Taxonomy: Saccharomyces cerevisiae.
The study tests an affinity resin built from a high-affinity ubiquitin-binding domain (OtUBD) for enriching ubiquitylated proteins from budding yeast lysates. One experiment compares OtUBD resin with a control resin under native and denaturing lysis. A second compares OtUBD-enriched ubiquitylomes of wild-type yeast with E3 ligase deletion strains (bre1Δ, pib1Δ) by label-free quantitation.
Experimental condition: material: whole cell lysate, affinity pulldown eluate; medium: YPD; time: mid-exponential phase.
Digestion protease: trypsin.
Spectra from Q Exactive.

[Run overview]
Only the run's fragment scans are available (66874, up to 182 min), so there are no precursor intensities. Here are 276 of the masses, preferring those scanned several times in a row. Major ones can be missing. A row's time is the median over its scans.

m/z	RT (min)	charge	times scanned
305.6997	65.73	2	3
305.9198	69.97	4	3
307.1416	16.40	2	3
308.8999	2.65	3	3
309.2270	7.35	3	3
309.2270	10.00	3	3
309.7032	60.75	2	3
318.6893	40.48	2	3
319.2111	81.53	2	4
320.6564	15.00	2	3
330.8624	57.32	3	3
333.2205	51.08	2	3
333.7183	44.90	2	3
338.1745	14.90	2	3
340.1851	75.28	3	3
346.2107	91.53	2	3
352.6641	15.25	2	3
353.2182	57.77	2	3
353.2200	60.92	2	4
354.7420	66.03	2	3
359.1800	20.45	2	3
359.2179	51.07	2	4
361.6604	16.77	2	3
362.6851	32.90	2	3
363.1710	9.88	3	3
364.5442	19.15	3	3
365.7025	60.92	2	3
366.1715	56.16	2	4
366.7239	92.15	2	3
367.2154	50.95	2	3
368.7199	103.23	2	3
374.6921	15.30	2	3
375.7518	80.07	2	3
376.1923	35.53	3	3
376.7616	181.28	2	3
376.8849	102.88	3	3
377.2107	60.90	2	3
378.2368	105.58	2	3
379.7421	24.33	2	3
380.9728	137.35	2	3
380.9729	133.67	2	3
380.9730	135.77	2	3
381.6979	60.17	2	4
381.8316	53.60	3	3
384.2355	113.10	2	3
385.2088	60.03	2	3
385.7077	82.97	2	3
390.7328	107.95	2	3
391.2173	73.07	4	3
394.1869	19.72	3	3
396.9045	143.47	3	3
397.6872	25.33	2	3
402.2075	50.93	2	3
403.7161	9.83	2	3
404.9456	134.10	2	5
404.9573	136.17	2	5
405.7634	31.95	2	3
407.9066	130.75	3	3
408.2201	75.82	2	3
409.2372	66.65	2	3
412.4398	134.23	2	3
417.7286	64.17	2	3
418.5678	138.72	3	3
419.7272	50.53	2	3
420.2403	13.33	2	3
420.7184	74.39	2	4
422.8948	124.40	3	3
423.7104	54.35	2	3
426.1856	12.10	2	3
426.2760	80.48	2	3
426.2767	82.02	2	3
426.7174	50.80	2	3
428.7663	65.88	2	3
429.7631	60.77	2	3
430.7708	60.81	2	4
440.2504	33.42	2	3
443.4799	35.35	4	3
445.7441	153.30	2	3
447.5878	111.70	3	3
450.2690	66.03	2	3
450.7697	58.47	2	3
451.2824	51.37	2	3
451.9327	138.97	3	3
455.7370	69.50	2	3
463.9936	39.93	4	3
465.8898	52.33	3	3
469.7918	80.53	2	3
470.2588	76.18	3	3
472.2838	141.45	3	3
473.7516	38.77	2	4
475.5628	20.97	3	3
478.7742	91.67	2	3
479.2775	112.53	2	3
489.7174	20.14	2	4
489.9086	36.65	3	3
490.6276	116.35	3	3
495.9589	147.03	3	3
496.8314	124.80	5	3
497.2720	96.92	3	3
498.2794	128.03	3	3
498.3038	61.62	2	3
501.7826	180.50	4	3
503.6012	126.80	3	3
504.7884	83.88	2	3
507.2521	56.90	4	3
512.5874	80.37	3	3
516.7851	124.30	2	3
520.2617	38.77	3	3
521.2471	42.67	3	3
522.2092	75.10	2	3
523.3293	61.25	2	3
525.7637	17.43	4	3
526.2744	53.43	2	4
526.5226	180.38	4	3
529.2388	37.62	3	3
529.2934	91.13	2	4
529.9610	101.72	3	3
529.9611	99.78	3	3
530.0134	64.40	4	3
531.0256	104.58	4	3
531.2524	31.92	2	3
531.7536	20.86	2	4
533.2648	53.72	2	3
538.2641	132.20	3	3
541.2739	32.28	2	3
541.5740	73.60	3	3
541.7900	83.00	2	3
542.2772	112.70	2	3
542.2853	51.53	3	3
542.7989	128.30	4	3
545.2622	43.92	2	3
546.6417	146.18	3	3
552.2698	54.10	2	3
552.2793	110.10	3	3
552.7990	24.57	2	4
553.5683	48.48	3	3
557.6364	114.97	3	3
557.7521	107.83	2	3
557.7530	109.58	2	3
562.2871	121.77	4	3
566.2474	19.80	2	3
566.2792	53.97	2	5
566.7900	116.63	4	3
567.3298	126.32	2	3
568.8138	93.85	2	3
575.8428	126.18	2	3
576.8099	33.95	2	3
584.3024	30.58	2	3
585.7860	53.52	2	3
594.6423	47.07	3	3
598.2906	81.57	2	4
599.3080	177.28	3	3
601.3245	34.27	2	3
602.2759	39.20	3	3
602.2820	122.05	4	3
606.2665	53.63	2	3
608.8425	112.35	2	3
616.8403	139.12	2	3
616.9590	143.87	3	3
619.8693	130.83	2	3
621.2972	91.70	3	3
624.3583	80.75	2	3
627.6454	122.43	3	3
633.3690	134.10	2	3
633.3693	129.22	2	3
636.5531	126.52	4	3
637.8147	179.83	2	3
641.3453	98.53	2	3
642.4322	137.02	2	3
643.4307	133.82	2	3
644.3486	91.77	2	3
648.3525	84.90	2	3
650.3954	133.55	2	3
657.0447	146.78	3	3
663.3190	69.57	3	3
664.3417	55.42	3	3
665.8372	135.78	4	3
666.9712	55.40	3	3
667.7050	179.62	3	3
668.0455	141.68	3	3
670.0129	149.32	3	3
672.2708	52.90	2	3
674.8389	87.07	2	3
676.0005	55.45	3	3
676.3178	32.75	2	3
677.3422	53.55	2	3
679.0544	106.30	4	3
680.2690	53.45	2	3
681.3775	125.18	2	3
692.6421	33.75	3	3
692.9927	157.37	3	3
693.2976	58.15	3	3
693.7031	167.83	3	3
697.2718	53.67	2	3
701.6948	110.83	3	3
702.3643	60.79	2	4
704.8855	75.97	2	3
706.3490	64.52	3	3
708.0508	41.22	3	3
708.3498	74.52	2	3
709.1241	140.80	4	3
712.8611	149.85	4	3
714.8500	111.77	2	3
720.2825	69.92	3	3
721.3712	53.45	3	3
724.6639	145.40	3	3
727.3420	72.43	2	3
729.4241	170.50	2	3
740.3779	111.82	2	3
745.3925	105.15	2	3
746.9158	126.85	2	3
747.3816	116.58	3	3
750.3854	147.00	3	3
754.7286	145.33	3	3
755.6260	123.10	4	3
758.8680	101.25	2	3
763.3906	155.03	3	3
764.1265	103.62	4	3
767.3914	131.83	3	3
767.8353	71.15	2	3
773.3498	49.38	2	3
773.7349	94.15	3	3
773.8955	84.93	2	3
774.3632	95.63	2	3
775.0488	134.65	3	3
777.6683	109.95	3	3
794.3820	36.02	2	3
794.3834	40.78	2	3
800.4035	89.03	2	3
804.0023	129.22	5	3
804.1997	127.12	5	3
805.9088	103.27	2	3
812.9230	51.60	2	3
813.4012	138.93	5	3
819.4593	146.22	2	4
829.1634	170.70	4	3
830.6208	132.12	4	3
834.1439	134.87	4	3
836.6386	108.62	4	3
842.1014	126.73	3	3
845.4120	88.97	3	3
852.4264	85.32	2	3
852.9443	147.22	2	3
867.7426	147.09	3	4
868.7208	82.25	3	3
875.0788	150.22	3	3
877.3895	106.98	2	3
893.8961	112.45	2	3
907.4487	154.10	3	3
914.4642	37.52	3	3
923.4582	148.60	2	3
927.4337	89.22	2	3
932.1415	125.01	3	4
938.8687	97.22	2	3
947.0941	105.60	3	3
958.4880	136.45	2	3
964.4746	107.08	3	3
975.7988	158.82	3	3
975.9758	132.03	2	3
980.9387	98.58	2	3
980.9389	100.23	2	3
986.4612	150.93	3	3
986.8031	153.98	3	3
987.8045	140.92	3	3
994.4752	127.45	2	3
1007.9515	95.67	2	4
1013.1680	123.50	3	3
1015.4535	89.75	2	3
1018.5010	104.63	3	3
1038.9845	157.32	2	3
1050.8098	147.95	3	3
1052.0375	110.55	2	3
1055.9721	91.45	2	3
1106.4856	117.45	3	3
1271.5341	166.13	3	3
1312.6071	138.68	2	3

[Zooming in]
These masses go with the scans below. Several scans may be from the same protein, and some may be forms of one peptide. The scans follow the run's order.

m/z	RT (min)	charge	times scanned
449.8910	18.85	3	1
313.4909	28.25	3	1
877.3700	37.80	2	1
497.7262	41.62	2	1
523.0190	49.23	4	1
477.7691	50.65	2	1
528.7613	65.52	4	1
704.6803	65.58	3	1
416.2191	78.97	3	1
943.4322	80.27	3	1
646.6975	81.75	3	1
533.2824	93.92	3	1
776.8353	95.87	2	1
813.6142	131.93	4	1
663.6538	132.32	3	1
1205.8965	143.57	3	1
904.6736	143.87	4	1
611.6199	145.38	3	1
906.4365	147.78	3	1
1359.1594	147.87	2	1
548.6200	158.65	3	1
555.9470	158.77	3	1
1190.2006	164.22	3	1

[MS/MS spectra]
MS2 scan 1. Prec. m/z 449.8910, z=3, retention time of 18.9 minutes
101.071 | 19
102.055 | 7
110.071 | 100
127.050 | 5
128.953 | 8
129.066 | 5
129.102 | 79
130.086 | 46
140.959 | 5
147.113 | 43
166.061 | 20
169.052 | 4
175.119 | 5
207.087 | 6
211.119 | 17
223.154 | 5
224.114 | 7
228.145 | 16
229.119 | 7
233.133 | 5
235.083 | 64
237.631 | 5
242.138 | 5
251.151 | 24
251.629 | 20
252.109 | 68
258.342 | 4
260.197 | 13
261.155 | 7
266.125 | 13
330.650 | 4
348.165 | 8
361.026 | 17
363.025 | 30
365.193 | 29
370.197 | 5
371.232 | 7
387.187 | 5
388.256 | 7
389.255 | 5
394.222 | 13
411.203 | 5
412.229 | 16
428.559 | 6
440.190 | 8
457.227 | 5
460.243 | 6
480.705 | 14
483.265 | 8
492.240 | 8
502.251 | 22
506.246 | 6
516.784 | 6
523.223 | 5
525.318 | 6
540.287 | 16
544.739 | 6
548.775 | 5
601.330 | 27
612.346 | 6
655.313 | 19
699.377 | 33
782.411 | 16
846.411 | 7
Suggested sequence: NHLHM[Oxidation]SSHQLK [high, 99%]
From: Protein ECM21 (ECM21, P38167)
What each peak is: 101.07 is Imm-Q, 110.07 is Imm-H, 129.10 is y1-H2O, 130.09 is y1-NH3, 147.11 is y1, 223.15 is internal-HL-CO, 224.11 is a2, 235.08 is b2-NH3, 251.15 is internal-HL, 251.63 is b4 2+, 252.11 is b2, 260.20 is y2, 266.13 is internal-HQ, 348.17 is b3-NH3, 365.19 is b3, 371.23 is y3-NH3, 388.26 is y3, 428.56 is precursor-CH4SO 3+, 440.19 is internal-SSHQ, 460.24 is y8-CH4SO 2+, 480.71 is b8 2+, 492.24 is y8 2+, 502.25 is b4, 525.32 is y4, 544.74 is b9 2+, 612.35 is y5, 699.38 is y6, 782.41 is y7-CH4SO, 846.41 is y7

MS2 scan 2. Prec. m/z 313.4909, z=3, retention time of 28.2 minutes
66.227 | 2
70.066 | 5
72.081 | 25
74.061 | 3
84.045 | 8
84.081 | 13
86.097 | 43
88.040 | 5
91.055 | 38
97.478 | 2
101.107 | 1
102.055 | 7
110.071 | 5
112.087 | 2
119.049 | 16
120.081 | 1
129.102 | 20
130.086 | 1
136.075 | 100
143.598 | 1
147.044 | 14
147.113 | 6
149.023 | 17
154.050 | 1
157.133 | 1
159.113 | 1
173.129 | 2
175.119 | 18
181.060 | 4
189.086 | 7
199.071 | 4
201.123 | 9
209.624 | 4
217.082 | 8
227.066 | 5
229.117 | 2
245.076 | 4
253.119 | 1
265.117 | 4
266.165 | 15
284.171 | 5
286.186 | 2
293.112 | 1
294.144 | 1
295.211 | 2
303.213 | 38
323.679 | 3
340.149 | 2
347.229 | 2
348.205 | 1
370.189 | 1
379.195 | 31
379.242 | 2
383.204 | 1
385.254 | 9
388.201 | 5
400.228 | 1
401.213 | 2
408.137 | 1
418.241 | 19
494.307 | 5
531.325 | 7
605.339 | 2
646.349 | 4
Suggested sequence: YEDLDKR [high, 99%]
From: Protein ECM21 (ECM21, P38167)
What each peak is: 84.05 is Imm-E-H2O, 84.08 is Imm-K-NH3, 86.10 is Imm-L/I, 88.04 is Imm-D, 101.11 is Imm-K, 102.06 is Imm-E, 112.09 is Imm-R-NH3, 136.08 is Imm-Y, 143.60 is y2-NH3 2+, 175.12 is y1, 201.12 is internal-DL-CO, 209.62 is y3 2+, 217.08 is internal-ED-CO, 227.07 is internal-ED-H2O, 229.12 is internal-DL, 245.08 is internal-ED, 265.12 is a2, 266.17 is y4 2+, 286.19 is y2-NH3, 293.11 is b2, 303.21 is y2, 323.68 is y5 2+, 379.20 is y6-H2O 2+, 388.20 is y6 2+, 400.23 is y3-H2O, 401.21 is y3-NH3, 408.14 is b3, 418.24 is y3, 531.33 is y4, 646.35 is y5

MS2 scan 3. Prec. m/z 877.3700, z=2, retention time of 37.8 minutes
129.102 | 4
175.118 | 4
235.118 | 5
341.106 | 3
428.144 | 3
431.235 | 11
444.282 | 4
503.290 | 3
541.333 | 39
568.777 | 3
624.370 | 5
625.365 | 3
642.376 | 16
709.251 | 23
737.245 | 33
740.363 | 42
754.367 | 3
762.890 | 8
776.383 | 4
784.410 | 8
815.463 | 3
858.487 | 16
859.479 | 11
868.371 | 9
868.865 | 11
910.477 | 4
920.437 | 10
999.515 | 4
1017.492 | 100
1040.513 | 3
Suggested sequence: EN[Ammonia-loss]NSGDHPGSGSELNTR [very low, 20%] / ENN[Ammonia-loss]SGDHPGSGSELNTR [very low, 20%]
From: Protein ECM21 (ECM21, P38167), if the peptide is right
What each peak is for the leading candidate: 175.12 is y1, 235.12 is internal-HP, 341.11 is b3, 428.14 is b4, 503.29 is y4, 568.78 is y11-H2O 2+, 709.25 is a7, 737.25 is b7, 776.38 is y7, 868.37 is precursor-H2O 2+, 868.87 is precursor-NH3 2+, 920.44 is y9, 1017.49 is y10

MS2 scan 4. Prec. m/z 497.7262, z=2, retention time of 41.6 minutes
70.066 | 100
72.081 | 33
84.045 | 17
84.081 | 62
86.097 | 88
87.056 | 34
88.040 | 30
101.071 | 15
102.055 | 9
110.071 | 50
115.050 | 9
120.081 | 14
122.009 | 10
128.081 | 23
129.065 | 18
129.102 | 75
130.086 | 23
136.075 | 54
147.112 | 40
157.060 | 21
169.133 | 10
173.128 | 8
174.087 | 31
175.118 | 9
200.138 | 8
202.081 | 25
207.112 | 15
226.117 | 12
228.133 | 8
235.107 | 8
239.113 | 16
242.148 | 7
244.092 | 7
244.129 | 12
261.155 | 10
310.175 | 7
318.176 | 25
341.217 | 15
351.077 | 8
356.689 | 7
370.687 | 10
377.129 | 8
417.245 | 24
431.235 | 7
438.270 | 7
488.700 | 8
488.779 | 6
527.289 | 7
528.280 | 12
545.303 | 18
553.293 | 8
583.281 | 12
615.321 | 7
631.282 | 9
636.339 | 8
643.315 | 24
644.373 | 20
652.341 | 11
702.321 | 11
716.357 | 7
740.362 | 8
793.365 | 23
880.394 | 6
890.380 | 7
Suggested sequence: NSC[Methylthio]VQVGNK [high, 99%]
From: Pre-rRNA-processing protein IPI3 (IPI3, P53877)
What each peak is: 72.08 is Imm-V, 84.05 is Imm-Q-NH3, 84.08 is Imm-K-NH3, 87.06 is a1, 101.07 is Imm-Q, 129.10 is y1-H2O, 130.09 is y1-NH3, 147.11 is y1, 174.09 is a2, 202.08 is b2, 244.13 is y2-NH3, 261.16 is y2, 318.18 is y3, 351.08 is b3, 377.13 is internal-C[Methylthio]VQ, 417.25 is y4, 528.28 is y5-NH3, 545.30 is y5, 644.37 is y6, 793.37 is y7, 880.39 is y8

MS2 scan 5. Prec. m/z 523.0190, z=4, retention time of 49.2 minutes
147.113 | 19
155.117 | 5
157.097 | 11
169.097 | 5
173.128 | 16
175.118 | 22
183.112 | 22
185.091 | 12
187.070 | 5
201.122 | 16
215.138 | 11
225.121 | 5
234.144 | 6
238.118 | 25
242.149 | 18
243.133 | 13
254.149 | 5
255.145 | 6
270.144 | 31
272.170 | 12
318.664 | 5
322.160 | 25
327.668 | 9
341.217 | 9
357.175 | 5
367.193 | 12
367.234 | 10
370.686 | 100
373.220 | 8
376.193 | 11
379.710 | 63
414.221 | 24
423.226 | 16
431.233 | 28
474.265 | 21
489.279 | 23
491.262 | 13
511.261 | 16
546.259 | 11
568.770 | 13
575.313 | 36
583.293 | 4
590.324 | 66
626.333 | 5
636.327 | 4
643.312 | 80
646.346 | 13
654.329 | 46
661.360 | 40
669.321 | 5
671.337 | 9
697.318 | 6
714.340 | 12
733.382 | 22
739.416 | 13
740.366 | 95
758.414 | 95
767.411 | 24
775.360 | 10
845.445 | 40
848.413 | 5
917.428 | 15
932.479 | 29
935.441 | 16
Suggested sequence: RHSTTAIQGSISDSATTTPR via the M+2 peak [high, 99%]
From: Protein ECM21 (ECM21, P38167)
What each peak is: 175.12 is y1, 255.15 is y2-NH3, 272.17 is y2, 318.66 is b6-H2O 2+, 327.67 is b6 2+, 367.19 is y7 2+, 373.22 is y3, 474.27 is y4, 511.26 is b10-H2O 2+, 575.31 is y5, 583.29 is b5, 626.33 is a6, 646.35 is y6, 654.33 is b6, 669.32 is b13-NH3 2+, 733.38 is y7, 739.42 is a7, 767.41 is b7, 848.41 is y8, 917.43 is y9-H2O, 935.44 is y9

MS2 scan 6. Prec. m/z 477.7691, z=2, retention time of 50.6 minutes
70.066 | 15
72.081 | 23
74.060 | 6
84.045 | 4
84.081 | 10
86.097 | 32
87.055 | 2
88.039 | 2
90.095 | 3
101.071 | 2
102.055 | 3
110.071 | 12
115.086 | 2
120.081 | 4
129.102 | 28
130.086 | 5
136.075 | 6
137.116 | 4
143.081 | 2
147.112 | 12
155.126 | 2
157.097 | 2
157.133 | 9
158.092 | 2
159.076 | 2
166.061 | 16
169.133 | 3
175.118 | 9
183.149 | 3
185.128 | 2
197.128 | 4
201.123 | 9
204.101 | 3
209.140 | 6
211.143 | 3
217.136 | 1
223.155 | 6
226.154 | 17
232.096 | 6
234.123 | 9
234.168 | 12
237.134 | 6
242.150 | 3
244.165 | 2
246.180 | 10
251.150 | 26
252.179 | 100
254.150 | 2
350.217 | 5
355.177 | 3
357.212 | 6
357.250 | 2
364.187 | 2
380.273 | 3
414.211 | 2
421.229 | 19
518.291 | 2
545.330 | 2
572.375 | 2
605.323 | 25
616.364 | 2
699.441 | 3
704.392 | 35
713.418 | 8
Suggested sequence: IHVSITER [fairly high, 90%]
From: Protein ECM21 (ECM21, P38167)
What each peak is: 72.08 is Imm-V, 74.06 is Imm-T, 84.05 is Imm-E-H2O, 86.10 is Imm-L/I, 102.06 is Imm-E, 110.07 is Imm-H, 158.09 is y1-NH3, 175.12 is y1, 223.16 is a2, 251.15 is b2, 350.22 is b3, 421.23 is y7 2+, 518.29 is y4, 605.32 is y5, 704.39 is y6

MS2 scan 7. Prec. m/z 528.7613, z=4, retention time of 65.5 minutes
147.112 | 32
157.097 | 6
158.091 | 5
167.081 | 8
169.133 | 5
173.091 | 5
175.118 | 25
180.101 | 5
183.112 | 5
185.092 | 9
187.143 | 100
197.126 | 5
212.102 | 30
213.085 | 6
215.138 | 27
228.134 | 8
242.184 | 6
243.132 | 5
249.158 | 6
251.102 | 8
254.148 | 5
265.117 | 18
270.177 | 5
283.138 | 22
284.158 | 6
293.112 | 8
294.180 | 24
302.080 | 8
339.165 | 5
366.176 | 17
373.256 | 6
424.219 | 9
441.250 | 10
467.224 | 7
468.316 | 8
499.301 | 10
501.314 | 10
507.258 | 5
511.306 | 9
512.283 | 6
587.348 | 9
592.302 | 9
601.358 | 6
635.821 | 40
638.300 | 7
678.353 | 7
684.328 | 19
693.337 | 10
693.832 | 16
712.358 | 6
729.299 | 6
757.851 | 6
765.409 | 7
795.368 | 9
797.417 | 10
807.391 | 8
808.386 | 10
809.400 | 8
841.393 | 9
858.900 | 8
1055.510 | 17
Suggested sequence: IPNATTEN[Deamidated]SKDKQNEFFK [high, 98%]
From: Protein ECM21 (ECM21, P38167)
What each peak is: 147.11 is y1, 283.14 is internal-PNA, 294.18 is y2, 424.22 is y10 3+, 441.25 is y3, 592.30 is y9 2+, 635.82 is y10 2+, 684.33 is y5, 693.34 is y11 2+, 693.83 is y11 2+ isotope, 757.85 is y12 2+, 795.37 is y6-NH3, 808.39 is y13 2+, 858.90 is y14 2+, 1055.51 is y8

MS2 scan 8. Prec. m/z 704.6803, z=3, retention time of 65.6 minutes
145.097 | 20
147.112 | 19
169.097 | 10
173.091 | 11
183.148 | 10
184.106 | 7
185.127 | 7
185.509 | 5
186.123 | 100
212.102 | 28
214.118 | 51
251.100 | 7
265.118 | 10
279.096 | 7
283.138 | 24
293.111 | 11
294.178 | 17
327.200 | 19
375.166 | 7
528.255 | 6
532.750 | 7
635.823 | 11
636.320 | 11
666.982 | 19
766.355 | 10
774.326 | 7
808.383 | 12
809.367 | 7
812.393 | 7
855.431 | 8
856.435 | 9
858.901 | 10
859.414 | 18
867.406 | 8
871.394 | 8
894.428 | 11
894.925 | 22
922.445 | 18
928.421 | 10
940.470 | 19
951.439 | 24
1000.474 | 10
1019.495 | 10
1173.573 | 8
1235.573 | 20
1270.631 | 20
Same neutral mass as scan 7, in a different charge state and at about the same time. The peaks in common include scan 7's y1, y2, y10 2+, y13 2+ and y14 2+.
Suggested sequence: IPNATTEN[Deamidated]SKDKQNEFFK [fairly high, 95%]
From: Protein ECM21 (ECM21, P38167)
What each peak is: 147.11 is y1, 183.15 is a2, 283.14 is internal-PNA, 294.18 is y2, 528.26 is y8 2+, 635.82 is y10 2+, 636.32 is y10 2+ isotope, 666.98 is y17 3+, 808.38 is y13 2+, 812.39 is y6, 858.90 is y14 2+, 894.43 is y15 2+, 894.93 is y15 2+ isotope, 940.47 is y7, 951.44 is y16 2+, 1270.63 is y10

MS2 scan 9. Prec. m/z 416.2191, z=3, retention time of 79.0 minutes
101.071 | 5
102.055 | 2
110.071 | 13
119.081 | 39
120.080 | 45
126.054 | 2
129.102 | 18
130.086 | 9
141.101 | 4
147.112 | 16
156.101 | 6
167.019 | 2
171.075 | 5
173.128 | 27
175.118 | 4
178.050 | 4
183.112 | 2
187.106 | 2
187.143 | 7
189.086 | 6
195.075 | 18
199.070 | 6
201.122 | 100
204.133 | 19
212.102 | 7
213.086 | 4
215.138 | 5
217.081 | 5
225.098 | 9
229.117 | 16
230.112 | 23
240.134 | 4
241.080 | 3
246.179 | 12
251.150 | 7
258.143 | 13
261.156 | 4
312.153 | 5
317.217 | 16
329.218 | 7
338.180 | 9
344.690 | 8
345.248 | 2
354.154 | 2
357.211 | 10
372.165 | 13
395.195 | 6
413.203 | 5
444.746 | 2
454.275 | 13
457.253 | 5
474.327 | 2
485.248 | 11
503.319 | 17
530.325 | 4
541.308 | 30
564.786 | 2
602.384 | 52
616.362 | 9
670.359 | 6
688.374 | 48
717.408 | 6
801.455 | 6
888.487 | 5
Suggested sequence: TQESIFSHIGK [high, 99%]
From: Pre-rRNA-processing protein IPI3 (IPI3, P53877)
What each peak is: 101.07 is Imm-Q, 102.06 is Imm-E, 110.07 is Imm-H, 120.08 is Imm-F, 129.10 is y1-H2O, 130.09 is y1-NH3, 147.11 is y1, 187.11 is y2-NH3, 204.13 is y2, 212.10 is b2-H2O, 213.09 is b2-NH3, 230.11 is b2, 317.22 is y3, 338.18 is internal-SHI, 344.69 is y6 2+, 354.15 is internal-FSH-H2O, 372.17 is internal-FSH, 444.75 is y8 2+, 454.28 is y4, 485.25 is internal-IFSH, 541.31 is y5, 564.79 is y10-NH3 2+, 670.36 is y6-H2O, 688.37 is y6, 801.46 is y7, 888.49 is y8

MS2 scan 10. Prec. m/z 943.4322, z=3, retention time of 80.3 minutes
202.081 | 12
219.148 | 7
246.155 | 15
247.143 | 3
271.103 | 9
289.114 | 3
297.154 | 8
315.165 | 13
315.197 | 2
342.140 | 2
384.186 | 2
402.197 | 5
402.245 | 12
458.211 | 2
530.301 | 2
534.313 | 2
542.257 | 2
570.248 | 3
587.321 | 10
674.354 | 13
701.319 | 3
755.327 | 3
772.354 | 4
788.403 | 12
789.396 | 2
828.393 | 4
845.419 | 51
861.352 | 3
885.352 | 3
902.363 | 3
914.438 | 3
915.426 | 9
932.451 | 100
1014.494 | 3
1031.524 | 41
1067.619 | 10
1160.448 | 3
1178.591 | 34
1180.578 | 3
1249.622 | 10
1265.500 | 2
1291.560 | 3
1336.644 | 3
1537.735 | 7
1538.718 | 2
Suggested sequence: NSISNANAM[Oxidation]N[Deamidated]GSISNSAFVSGNSGQGVAR [fairly high, 90%]
From: Protein ECM21 (ECM21, P38167)
What each peak is: 202.08 is b2, 219.15 is internal-FV-CO, 246.16 is y2, 247.14 is internal-FV, 271.10 is internal-SNS-H2O, 289.11 is internal-SNS, 297.15 is b3-H2O, 315.17 is b3, 384.19 is b4-H2O, 402.20 is b4, 402.25 is y4, 458.21 is y10-NH3 2+, 530.30 is y5, 570.25 is b6-NH3, 587.32 is y6, 674.35 is y7, 701.32 is b7, 755.33 is b8-NH3, 772.35 is b8, 788.40 is y8, 828.39 is y9-NH3, 845.42 is y9, 902.36 is b9-NH3, 914.44 is y10-H2O, 915.43 is y10-NH3, 932.45 is y10, 1014.49 is y11-NH3, 1031.52 is y11, 1160.45 is b12-H2O, 1178.59 is y12, 1249.62 is y13, 1291.56 is b13, 1336.64 is y14, 1537.74 is y16

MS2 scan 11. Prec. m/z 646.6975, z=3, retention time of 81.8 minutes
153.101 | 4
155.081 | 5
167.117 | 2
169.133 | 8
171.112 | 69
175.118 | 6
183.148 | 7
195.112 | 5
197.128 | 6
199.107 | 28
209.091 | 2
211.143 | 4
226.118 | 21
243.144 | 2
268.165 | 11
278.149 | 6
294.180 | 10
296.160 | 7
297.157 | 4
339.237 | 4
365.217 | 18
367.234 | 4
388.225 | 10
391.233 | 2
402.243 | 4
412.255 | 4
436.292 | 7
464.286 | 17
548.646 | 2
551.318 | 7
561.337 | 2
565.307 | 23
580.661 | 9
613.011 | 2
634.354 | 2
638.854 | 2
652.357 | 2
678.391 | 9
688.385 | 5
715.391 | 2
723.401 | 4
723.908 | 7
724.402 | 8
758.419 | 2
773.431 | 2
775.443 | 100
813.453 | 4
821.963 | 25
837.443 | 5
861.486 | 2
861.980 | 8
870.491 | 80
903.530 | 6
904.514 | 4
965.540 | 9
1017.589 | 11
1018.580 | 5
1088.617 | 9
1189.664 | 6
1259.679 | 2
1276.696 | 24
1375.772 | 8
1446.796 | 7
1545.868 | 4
Suggested sequence: TPPPVAVSTANKPIYINR [high, 99%]
From: Protein ECM21 (ECM21, P38167)
What each peak is: 167.12 is internal-PP-CO, 169.13 is internal-PV-CO, 171.11 is a2, 175.12 is y1, 183.15 is internal-PI-CO, 195.11 is internal-PP, 197.13 is internal-PV, 199.11 is b2, 211.14 is internal-PI, 243.14 is internal-NK, 268.17 is a3, 278.15 is b3-H2O, 294.18 is internal-PPV, 296.16 is b3, 339.24 is internal-KPI, 365.22 is internal-PPVA, 367.23 is internal-PVAV, 388.23 is y6 2+, 391.23 is internal-PPPV, 402.24 is y3, 464.29 is internal-PPVAV, 551.32 is internal-PPVAVS, 561.34 is internal-PPPVAV, 565.31 is y4, 580.66 is y16 3+, 613.01 is y17 3+, 638.85 is y11 2+, 678.39 is y5, 688.39 is y12 2+, 715.39 is y13-NH3 2+, 723.91 is y13 2+, 758.42 is y6-NH3, 773.43 is y14 2+, 775.44 is y6, 813.45 is y15-NH3 2+, 821.96 is y15 2+, 861.49 is y16-H2O 2+, 861.98 is y16-NH3 2+, 870.49 is y16 2+, 903.53 is y7, 1017.59 is y8, 1088.62 is y9, 1189.66 is y10, 1259.68 is y11-NH3, 1276.70 is y11, 1375.77 is y12, 1446.80 is y13, 1545.87 is y14

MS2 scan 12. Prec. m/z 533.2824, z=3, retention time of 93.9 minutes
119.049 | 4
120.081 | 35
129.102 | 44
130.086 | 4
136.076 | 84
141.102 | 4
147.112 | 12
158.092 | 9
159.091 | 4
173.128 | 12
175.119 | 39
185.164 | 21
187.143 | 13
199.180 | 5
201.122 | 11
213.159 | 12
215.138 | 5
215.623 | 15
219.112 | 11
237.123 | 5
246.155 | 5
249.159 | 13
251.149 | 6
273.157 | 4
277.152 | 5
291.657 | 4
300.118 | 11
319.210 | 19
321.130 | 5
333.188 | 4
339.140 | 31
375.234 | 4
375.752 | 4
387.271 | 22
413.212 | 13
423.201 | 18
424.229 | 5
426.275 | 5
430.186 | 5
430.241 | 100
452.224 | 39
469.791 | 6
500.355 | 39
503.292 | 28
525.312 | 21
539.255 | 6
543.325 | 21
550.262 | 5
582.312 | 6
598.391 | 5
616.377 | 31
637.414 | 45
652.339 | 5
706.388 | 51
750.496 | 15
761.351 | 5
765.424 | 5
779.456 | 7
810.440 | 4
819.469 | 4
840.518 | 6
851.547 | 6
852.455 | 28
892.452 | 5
Suggested sequence: SNHIPETIYLPSAR [high, 99%]
From: Protein ECM21 (ECM21, P38167)
What each peak is: 136.08 is Imm-Y, 158.09 is y1-NH3, 175.12 is y1, 187.14 is internal-TI-CO, 215.14 is internal-TI, 215.62 is y4 2+, 246.16 is y2, 249.16 is internal-IY-CO, 251.15 is internal-HI, 277.15 is internal-IY, 321.13 is b3-H2O, 333.19 is y3, 339.14 is b3, 413.21 is y4-NH3, 424.23 is a4, 430.24 is y4, 452.22 is b4, 525.31 is y5-H2O, 543.33 is y5, 706.39 is y6, 761.35 is b7-H2O, 819.47 is y7, 892.45 is b8

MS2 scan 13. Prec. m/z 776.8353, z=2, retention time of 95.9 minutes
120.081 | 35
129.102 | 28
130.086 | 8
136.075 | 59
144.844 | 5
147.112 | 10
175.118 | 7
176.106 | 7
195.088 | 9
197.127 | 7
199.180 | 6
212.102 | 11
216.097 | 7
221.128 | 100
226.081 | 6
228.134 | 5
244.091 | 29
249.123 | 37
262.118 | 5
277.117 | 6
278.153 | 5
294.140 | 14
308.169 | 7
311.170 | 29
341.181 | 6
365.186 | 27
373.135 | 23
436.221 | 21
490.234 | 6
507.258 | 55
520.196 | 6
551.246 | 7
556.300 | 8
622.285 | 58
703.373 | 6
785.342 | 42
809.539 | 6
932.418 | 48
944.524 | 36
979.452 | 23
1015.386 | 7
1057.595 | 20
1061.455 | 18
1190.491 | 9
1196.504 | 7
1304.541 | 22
Suggested sequence: TFNEEFYN[Deamidated]AASMK [high, 99%]
From: Protein ECM21 (ECM21, P38167)
What each peak is: 120.08 is Imm-F, 129.10 is y1-H2O, 130.09 is y1-NH3, 136.08 is Imm-Y, 147.11 is y1, 216.10 is internal-NE-CO, 221.13 is a2, 226.08 is internal-NE-H2O, 244.09 is internal-NE, 249.12 is b2, 262.12 is internal-FN, 277.12 is internal-EF, 278.15 is y2, 365.19 is y3, 373.14 is internal-NEE, 436.22 is y4, 490.23 is y5-NH3, 507.26 is y5, 622.29 is y6, 785.34 is y7, 932.42 is y8, 1061.46 is y9, 1190.49 is y10, 1304.54 is y11

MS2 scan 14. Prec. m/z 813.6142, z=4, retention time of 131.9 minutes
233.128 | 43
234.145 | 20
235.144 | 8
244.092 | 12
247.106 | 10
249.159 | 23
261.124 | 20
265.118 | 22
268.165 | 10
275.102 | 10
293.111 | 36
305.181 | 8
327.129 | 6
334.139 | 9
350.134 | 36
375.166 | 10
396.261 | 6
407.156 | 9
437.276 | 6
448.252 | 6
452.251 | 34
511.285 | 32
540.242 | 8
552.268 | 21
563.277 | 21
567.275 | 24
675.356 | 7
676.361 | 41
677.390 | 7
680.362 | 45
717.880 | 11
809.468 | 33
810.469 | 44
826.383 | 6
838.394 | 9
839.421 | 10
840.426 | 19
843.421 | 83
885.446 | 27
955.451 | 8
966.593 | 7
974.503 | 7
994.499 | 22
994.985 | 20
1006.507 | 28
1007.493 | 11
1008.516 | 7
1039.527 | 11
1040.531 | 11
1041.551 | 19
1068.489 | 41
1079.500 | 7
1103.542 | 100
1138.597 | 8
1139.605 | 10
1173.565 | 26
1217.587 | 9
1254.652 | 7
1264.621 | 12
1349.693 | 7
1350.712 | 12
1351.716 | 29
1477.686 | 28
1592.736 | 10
Suggested sequence: GYEYEYDQTDPVAKDPYNPYYLDFASK [high, 99%]
From: Protein ECM21 (ECM21, P38167)
What each peak is: 234.15 is y2, 268.17 is internal-PVA, 305.18 is y3, 334.14 is internal-DFA, 350.13 is b3, 375.17 is internal-PYN, 396.26 is internal-PVAK, 407.16 is internal-YDQ, 452.25 is y4, 511.29 is internal-PVAKD, 552.27 is y9 2+, 567.28 is y5, 680.36 is y6, 826.38 is y7-NH3, 843.42 is y7, 994.50 is y17 2+, 1006.51 is y8, 1103.54 is y9, 1217.59 is y10, 1477.69 is y12, 1592.74 is y13

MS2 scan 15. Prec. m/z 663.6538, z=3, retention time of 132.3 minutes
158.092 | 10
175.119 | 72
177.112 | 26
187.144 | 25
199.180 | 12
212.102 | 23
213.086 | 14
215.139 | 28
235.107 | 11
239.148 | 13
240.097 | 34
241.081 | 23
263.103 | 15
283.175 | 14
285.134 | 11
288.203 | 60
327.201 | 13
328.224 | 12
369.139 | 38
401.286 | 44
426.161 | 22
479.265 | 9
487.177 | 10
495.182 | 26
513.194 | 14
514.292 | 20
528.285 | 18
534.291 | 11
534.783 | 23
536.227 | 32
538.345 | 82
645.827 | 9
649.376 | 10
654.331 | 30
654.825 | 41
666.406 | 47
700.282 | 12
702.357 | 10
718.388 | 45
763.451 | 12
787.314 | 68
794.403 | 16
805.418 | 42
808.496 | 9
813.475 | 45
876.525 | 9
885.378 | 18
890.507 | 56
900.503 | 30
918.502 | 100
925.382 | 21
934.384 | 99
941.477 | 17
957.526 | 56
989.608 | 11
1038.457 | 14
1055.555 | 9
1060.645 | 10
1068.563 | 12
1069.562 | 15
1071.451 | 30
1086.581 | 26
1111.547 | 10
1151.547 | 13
Suggested sequence: RGLYLDSLHFSNVYC[Methylthio]R [high, 99%]
From: Protein ECM21 (ECM21, P38167)
What each peak is: 158.09 is y1-NH3, 175.12 is y1, 487.18 is y3, 528.29 is b9 2+, 536.23 is y8 2+, 700.28 is y5, 702.36 is b12 2+, 718.39 is b6, 787.31 is y6, 805.42 is b7, 890.51 is a8, 900.50 is b8-H2O, 918.50 is b8, 934.38 is y7, 1055.56 is b9, 1071.45 is y8

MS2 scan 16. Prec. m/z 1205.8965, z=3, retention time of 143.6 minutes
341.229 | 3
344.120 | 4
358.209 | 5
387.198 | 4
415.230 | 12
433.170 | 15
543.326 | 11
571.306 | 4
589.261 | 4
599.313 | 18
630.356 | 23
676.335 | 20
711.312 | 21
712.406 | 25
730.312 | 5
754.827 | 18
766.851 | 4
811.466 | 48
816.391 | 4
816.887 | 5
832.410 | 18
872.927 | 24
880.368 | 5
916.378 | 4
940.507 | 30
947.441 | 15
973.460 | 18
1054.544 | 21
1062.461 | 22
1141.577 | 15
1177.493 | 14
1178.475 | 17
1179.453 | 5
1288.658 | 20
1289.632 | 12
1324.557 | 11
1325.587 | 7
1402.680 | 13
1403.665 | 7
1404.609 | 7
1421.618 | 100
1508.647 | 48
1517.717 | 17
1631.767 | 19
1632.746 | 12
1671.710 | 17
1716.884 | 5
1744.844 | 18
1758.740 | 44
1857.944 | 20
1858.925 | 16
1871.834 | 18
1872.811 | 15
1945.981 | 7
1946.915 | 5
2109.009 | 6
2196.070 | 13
Suggested sequence: ALREEIVENSFNDNLLSYSPFDDDSDSKGNPK [high, 99%]
From: Protein ECM21 (ECM21, P38167)
What each peak is: 341.23 is b3, 344.12 is internal-NDN, 358.21 is y3, 387.20 is internal-SKGN, 415.23 is y4, 543.33 is y5, 599.31 is b5, 630.36 is y6, 711.31 is y13 2+, 712.41 is b6, 754.83 is y14 2+, 811.47 is b7, 816.39 is b14 2+, 816.89 is b14 2+ isotope, 832.41 is y8, 872.93 is b15 2+, 940.51 is b8, 947.44 is y9, 1054.54 is b9, 1062.46 is y10, 1141.58 is b10, 1177.49 is y11, 1288.66 is b11, 1324.56 is y12, 1402.68 is b12, 1421.62 is y13, 1508.65 is y14, 1517.72 is b13, 1631.77 is b14, 1671.71 is y15, 1744.84 is b15, 1758.74 is y16, 1857.94 is b16, 1871.83 is y17

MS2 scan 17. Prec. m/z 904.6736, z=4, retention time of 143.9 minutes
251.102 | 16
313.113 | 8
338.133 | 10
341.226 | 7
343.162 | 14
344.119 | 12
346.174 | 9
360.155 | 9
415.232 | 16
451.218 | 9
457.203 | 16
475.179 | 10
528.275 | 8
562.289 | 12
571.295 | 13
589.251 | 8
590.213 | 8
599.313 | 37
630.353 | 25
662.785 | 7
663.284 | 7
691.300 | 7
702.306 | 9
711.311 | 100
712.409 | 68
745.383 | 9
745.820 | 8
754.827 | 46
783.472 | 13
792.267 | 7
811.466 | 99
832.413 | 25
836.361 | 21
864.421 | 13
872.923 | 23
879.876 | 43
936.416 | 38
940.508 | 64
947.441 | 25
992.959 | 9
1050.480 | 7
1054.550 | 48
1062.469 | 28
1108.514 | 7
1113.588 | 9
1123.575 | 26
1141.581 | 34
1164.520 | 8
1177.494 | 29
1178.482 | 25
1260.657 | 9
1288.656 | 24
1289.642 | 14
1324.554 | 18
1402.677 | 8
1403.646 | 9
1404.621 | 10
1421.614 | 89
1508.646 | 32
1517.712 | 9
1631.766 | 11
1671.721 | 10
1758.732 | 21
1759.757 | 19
Same neutral mass as scan 16, at another charge and at about the same time. Shared peaks include that scan's y11, y12, y13, y13 2+, y14, y14 2+, y15 and y16.
Suggested sequence: ALREEIVENSFNDNLLSYSPFDDDSDSKGNPK [high, 99%]
From: Protein ECM21 (ECM21, P38167)
What each peak is: 251.10 is internal-SY, 338.13 is internal-SYS, 341.23 is b3, 343.16 is internal-VEN, 344.12 is internal-NDN, 360.16 is internal-PFD, 415.23 is y4, 451.22 is internal-LSYS, 457.20 is internal-NDNL, 475.18 is internal-PFDD, 528.28 is internal-LREE, 562.29 is b10-H2O 2+, 571.30 is b10 2+, 589.25 is y11 2+, 599.31 is b5, 630.35 is y6, 662.79 is y12 2+, 663.28 is y12 2+ isotope, 702.31 is y13-H2O 2+, 711.31 is y13 2+, 745.38 is y7, 745.82 is y14-H2O 2+, 754.83 is y14 2+, 783.47 is a7, 811.47 is b7, 832.41 is y8, 836.36 is y15 2+, 864.42 is b15-NH3 2+, 872.92 is b15 2+, 879.88 is y16 2+, 936.42 is y17 2+, 940.51 is b8, 947.44 is y9, 992.96 is y18 2+, 1054.55 is b9, 1062.47 is y10, 1113.59 is a10, 1123.58 is b10-H2O, 1141.58 is b10, 1164.52 is y21 2+, 1177.49 is y11, 1260.66 is a11, 1288.66 is b11, 1324.55 is y12, 1421.61 is y13, 1508.65 is y14, 1517.71 is b13, 1631.77 is b14, 1671.72 is y15, 1758.73 is y16

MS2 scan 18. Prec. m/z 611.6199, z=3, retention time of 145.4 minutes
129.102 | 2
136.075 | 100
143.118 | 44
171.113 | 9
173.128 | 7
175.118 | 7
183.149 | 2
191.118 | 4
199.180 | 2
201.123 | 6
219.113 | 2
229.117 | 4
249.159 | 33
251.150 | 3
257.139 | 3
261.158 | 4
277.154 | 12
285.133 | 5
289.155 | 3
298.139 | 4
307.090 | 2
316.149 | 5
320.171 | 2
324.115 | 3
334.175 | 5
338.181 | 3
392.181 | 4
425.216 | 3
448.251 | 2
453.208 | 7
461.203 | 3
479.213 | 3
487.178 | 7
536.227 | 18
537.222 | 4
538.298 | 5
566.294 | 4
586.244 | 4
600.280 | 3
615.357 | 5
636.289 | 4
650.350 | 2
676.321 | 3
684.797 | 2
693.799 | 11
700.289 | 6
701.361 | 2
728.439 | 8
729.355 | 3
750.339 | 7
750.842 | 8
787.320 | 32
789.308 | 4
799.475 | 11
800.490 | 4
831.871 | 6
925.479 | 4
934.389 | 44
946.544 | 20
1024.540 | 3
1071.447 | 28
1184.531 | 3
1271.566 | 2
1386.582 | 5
Compared with scan 15, this peptide measures about 156.10 Da lighter. Recurring here: scan 15's y1, y3, y5, y6, y7, y8 and y8 2+.
Suggested sequence: GLYLDSLHFSNVYC[Methylthio]R [high, 99%]
From: Protein ECM21 (ECM21, P38167)
What each peak is: 136.08 is Imm-Y, 143.12 is a2, 171.11 is b2, 173.13 is internal-SL-CO, 175.12 is y1, 201.12 is internal-SL, 229.12 is internal-LD, 249.16 is internal-LY-CO, 251.15 is internal-LH, 257.14 is internal-HF-CO, 277.15 is internal-LY, 285.13 is internal-HF, 298.14 is internal-LDS-H2O, 307.09 is y2-NH3, 316.15 is internal-LDS, 320.17 is internal-SLH-H2O, 324.12 is y2, 334.18 is b3, 338.18 is internal-SLH, 392.18 is internal-YLD, 453.21 is internal-DSLH, 479.21 is internal-YLDS, 487.18 is y3, 536.23 is y8 2+, 586.24 is y4, 636.29 is y10 2+, 684.80 is y11-H2O 2+, 693.80 is y11 2+, 700.29 is y5, 750.34 is y12 2+, 750.84 is y12 2+ isotope, 787.32 is y6, 831.87 is y13 2+, 934.39 is y7, 1071.45 is y8, 1184.53 is y9, 1271.57 is y10, 1386.58 is y11

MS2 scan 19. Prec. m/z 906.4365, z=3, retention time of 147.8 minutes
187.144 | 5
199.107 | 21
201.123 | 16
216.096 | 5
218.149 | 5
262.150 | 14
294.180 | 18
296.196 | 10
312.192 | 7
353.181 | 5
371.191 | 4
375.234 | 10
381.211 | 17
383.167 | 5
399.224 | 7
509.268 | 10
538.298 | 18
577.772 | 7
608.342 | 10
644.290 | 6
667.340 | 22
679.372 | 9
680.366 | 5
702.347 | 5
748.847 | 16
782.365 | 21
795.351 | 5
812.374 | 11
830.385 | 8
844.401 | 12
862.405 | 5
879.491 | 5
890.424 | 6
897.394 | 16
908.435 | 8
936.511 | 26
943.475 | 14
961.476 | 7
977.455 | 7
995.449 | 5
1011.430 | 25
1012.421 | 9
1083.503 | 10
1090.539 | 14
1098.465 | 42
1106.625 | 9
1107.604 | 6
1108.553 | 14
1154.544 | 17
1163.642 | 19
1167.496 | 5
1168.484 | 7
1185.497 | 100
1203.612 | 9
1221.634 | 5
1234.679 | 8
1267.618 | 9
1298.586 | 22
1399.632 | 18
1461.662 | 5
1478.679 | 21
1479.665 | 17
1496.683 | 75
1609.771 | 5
Suggested sequence: ISISTSGESVFLPTISSNDDEYLSR [fairly high, 90%]
From: Protein ECM21 (ECM21, P38167)
What each peak is: 199.11 is internal-PT, 201.12 is b2, 262.15 is y2, 294.18 is internal-LPT-H2O, 296.20 is b3-H2O, 312.19 is internal-LPT, 375.23 is y3, 399.22 is internal-PTIS, 538.30 is y4, 667.34 is y5, 748.85 is y13 2+, 782.37 is y6, 844.40 is b9-H2O, 862.41 is b9, 897.39 is y7, 943.48 is b10-H2O, 961.48 is b10, 1011.43 is y8, 1090.54 is b11-H2O, 1098.47 is y9, 1108.55 is b11, 1167.50 is y10-H2O, 1168.48 is y10-NH3, 1185.50 is y10, 1203.61 is b12-H2O, 1221.63 is b12, 1298.59 is y11, 1399.63 is y12, 1478.68 is y13-H2O, 1479.67 is y13-NH3, 1496.68 is y13, 1609.77 is y14

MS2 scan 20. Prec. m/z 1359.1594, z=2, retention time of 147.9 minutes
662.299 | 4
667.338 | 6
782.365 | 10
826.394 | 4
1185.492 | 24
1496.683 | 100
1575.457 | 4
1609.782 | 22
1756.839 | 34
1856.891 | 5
The same neutral mass as scan 19, at another charge and at about the same time. Recurring here: scan 19's y5, y6, y10, y13 and y14.
Suggested sequence: ISISTSGESVFLPTISSNDDEYLSR [fairly high, 90%]
From: Protein ECM21 (ECM21, P38167)
What each peak is: 667.34 is y5, 782.37 is y6, 1185.49 is y10, 1496.68 is y13, 1609.78 is y14, 1756.84 is y15

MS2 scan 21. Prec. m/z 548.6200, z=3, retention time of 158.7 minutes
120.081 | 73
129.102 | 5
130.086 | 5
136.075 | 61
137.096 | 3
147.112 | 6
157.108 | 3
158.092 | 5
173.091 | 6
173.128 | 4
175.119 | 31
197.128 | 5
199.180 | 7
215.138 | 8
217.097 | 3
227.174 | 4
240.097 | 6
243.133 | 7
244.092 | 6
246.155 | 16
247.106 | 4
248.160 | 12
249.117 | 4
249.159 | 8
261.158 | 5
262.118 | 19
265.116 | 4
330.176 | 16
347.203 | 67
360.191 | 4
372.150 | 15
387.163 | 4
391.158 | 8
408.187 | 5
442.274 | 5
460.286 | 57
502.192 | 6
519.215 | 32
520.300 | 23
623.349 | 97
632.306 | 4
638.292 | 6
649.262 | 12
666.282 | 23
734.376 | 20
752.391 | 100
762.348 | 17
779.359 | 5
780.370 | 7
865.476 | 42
Suggested sequence: FNEQFLIEYLTAR [high, 99%]
From: Protein ECM21 (ECM21, P38167)
What each peak is: 120.08 is Imm-F, 136.08 is Imm-Y, 157.11 is y1-H2O, 158.09 is y1-NH3, 173.09 is internal-TA, 175.12 is y1, 197.13 is internal-LT-H2O, 199.18 is internal-LI-CO, 215.14 is internal-LT, 227.17 is internal-LI, 243.13 is internal-IE, 244.09 is internal-NE, 246.16 is y2, 261.16 is internal-FL, 262.12 is b2, 330.18 is y3-NH3, 347.20 is y3, 372.15 is internal-NEQ, 391.16 is b3, 442.27 is y4-H2O, 460.29 is y4, 502.19 is b4-NH3, 519.22 is b4, 623.35 is y5, 638.29 is a5, 649.26 is b5-NH3, 666.28 is b5, 734.38 is y6-H2O, 752.39 is y6, 762.35 is b6-NH3, 779.36 is b6, 865.48 is y7

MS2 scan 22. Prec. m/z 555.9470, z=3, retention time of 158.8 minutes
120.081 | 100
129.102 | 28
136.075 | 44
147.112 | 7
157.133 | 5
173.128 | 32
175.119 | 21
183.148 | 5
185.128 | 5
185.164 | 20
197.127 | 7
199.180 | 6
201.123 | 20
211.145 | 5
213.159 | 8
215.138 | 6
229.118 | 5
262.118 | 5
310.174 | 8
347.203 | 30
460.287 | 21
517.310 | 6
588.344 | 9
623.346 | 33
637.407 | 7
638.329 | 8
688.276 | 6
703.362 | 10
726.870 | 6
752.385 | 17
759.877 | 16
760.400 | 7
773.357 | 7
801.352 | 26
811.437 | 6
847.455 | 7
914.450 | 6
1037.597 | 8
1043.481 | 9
Against scan 21, the neutral mass is about 21.98 Da heavier. Shared peaks include scan 21's b2, y1, y3, y4, y5 and y6. Moved by the same mass: that scan's b5 to 688.28, b6 to 801.35.
Suggested sequence: FNEQFLIEYLTAR, carrying a sodium ion in place of a proton (+21.982 Da) at an undetermined site [fairly high, 90%]
From: Protein ECM21 (ECM21, P38167)
What each peak is: 120.08 is Imm-F, 136.08 is Imm-Y, 175.12 is y1, 197.13 is internal-LT-H2O, 215.14 is internal-LT, 262.12 is b2, 347.20 is y3, 460.29 is y4, 623.35 is y5, 688.28 is b5, 752.39 is y6, 759.88 is y12 2+, 773.36 is a6, 801.35 is b6, 847.46 is y7-H2O, 1043.48 is b8

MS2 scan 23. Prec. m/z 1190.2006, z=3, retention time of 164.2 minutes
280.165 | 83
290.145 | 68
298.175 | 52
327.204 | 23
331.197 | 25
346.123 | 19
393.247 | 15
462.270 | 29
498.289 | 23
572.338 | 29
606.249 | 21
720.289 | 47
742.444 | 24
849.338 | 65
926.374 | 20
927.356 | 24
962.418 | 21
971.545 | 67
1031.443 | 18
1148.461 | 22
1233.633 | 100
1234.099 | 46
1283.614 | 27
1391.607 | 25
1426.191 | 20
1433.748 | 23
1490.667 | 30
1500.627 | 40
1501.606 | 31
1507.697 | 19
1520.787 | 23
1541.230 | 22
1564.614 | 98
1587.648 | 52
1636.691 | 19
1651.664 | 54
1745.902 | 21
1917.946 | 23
Suggested sequence: WNLNDENFDLFVPLSISPDDQM[Oxidation]IENNSN[Deamidated]DR [medium, 80%] / WNLNDENFDLFVPLSISPDDQM[Oxidation]IENN[Deamidated]SNDR [very low, 5%]
From: Protein ECM21 (ECM21, P38167)
What each peak is for the leading candidate: 280.17 is internal-PLS-H2O, 290.15 is y2, 298.18 is internal-PLS, 498.29 is internal-PLSIS, 606.25 is y5, 720.29 is y6, 849.34 is y7, 926.37 is y16 2+, 962.42 is y8, 1031.44 is y18 2+, 1148.46 is b9, 1391.61 is b11-NH3, 1490.67 is b12-NH3, 1500.63 is y13-CH4SO, 1507.70 is b12, 1564.61 is y13, 1587.65 is y14-CH4SO, 1651.66 is y14, 1917.95 is b16

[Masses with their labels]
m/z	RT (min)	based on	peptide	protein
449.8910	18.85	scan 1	NHLHM[Oxidation]SSHQLK	ECM21
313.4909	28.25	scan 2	YEDLDKR	ECM21
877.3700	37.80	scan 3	EN[Ammonia-loss]NSGDHPGSGSELNTR (only a guess)	ECM21, if the peptide is right
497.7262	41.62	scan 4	NSC[Methylthio]VQVGNK	IPI3
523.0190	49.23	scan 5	RHSTTAIQGSISDSATTTPR via the M+2 peak	ECM21
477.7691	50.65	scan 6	IHVSITER	ECM21
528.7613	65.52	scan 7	IPNATTEN[Deamidated]SKDKQNEFFK	ECM21
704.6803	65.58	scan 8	IPNATTEN[Deamidated]SKDKQNEFFK	ECM21
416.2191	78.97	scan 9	TQESIFSHIGK	IPI3
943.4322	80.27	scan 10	NSISNANAM[Oxidation]N[Deamidated]GSISNSAFVSGNSGQGVAR	ECM21
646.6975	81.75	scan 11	TPPPVAVSTANKPIYINR	ECM21
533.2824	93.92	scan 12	SNHIPETIYLPSAR	ECM21
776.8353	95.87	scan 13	TFNEEFYN[Deamidated]AASMK	ECM21
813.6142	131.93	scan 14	GYEYEYDQTDPVAKDPYNPYYLDFASK	ECM21
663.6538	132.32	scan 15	RGLYLDSLHFSNVYC[Methylthio]R	ECM21
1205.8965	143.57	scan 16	ALREEIVENSFNDNLLSYSPFDDDSDSKGNPK	ECM21
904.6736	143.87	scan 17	ALREEIVENSFNDNLLSYSPFDDDSDSKGNPK	ECM21
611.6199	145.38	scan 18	GLYLDSLHFSNVYC[Methylthio]R	ECM21
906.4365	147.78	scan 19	ISISTSGESVFLPTISSNDDEYLSR	ECM21
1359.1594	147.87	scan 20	ISISTSGESVFLPTISSNDDEYLSR	ECM21
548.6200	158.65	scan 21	FNEQFLIEYLTAR	ECM21
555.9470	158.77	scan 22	FNEQFLIEYLTAR plus a sodium ion in place of a proton (+21.982 Da), site not determined	ECM21
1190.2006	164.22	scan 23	WNLNDENFDLFVPLSISPDDQM[Oxidation]IENNSN[Deamidated]DR (site uncertain)	ECM21

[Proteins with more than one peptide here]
- Scans 1, 2, 5, 6, 7, 8, 10, 11, 12, 13, 14, 15, 16, 17, 18, 19, 20, 21, 22 and 23: 16 peptides of Protein ECM21 (ECM21, P38167). These scans cover residues 106-125, 192-204, 220-244, 362-404, 455-468, 536-546, 566-583, 624-631, 638-664, 685-716, 736-742, 825-840, 979-1007 and 1053-1070 of its 1117 residues. Scan 3 may belong here too.
- Scans 4 and 9: 2 peptides of Pre-rRNA-processing protein IPI3 (IPI3, P53877). These scans cover residues 35-43 and 482-492 of its 555 residues.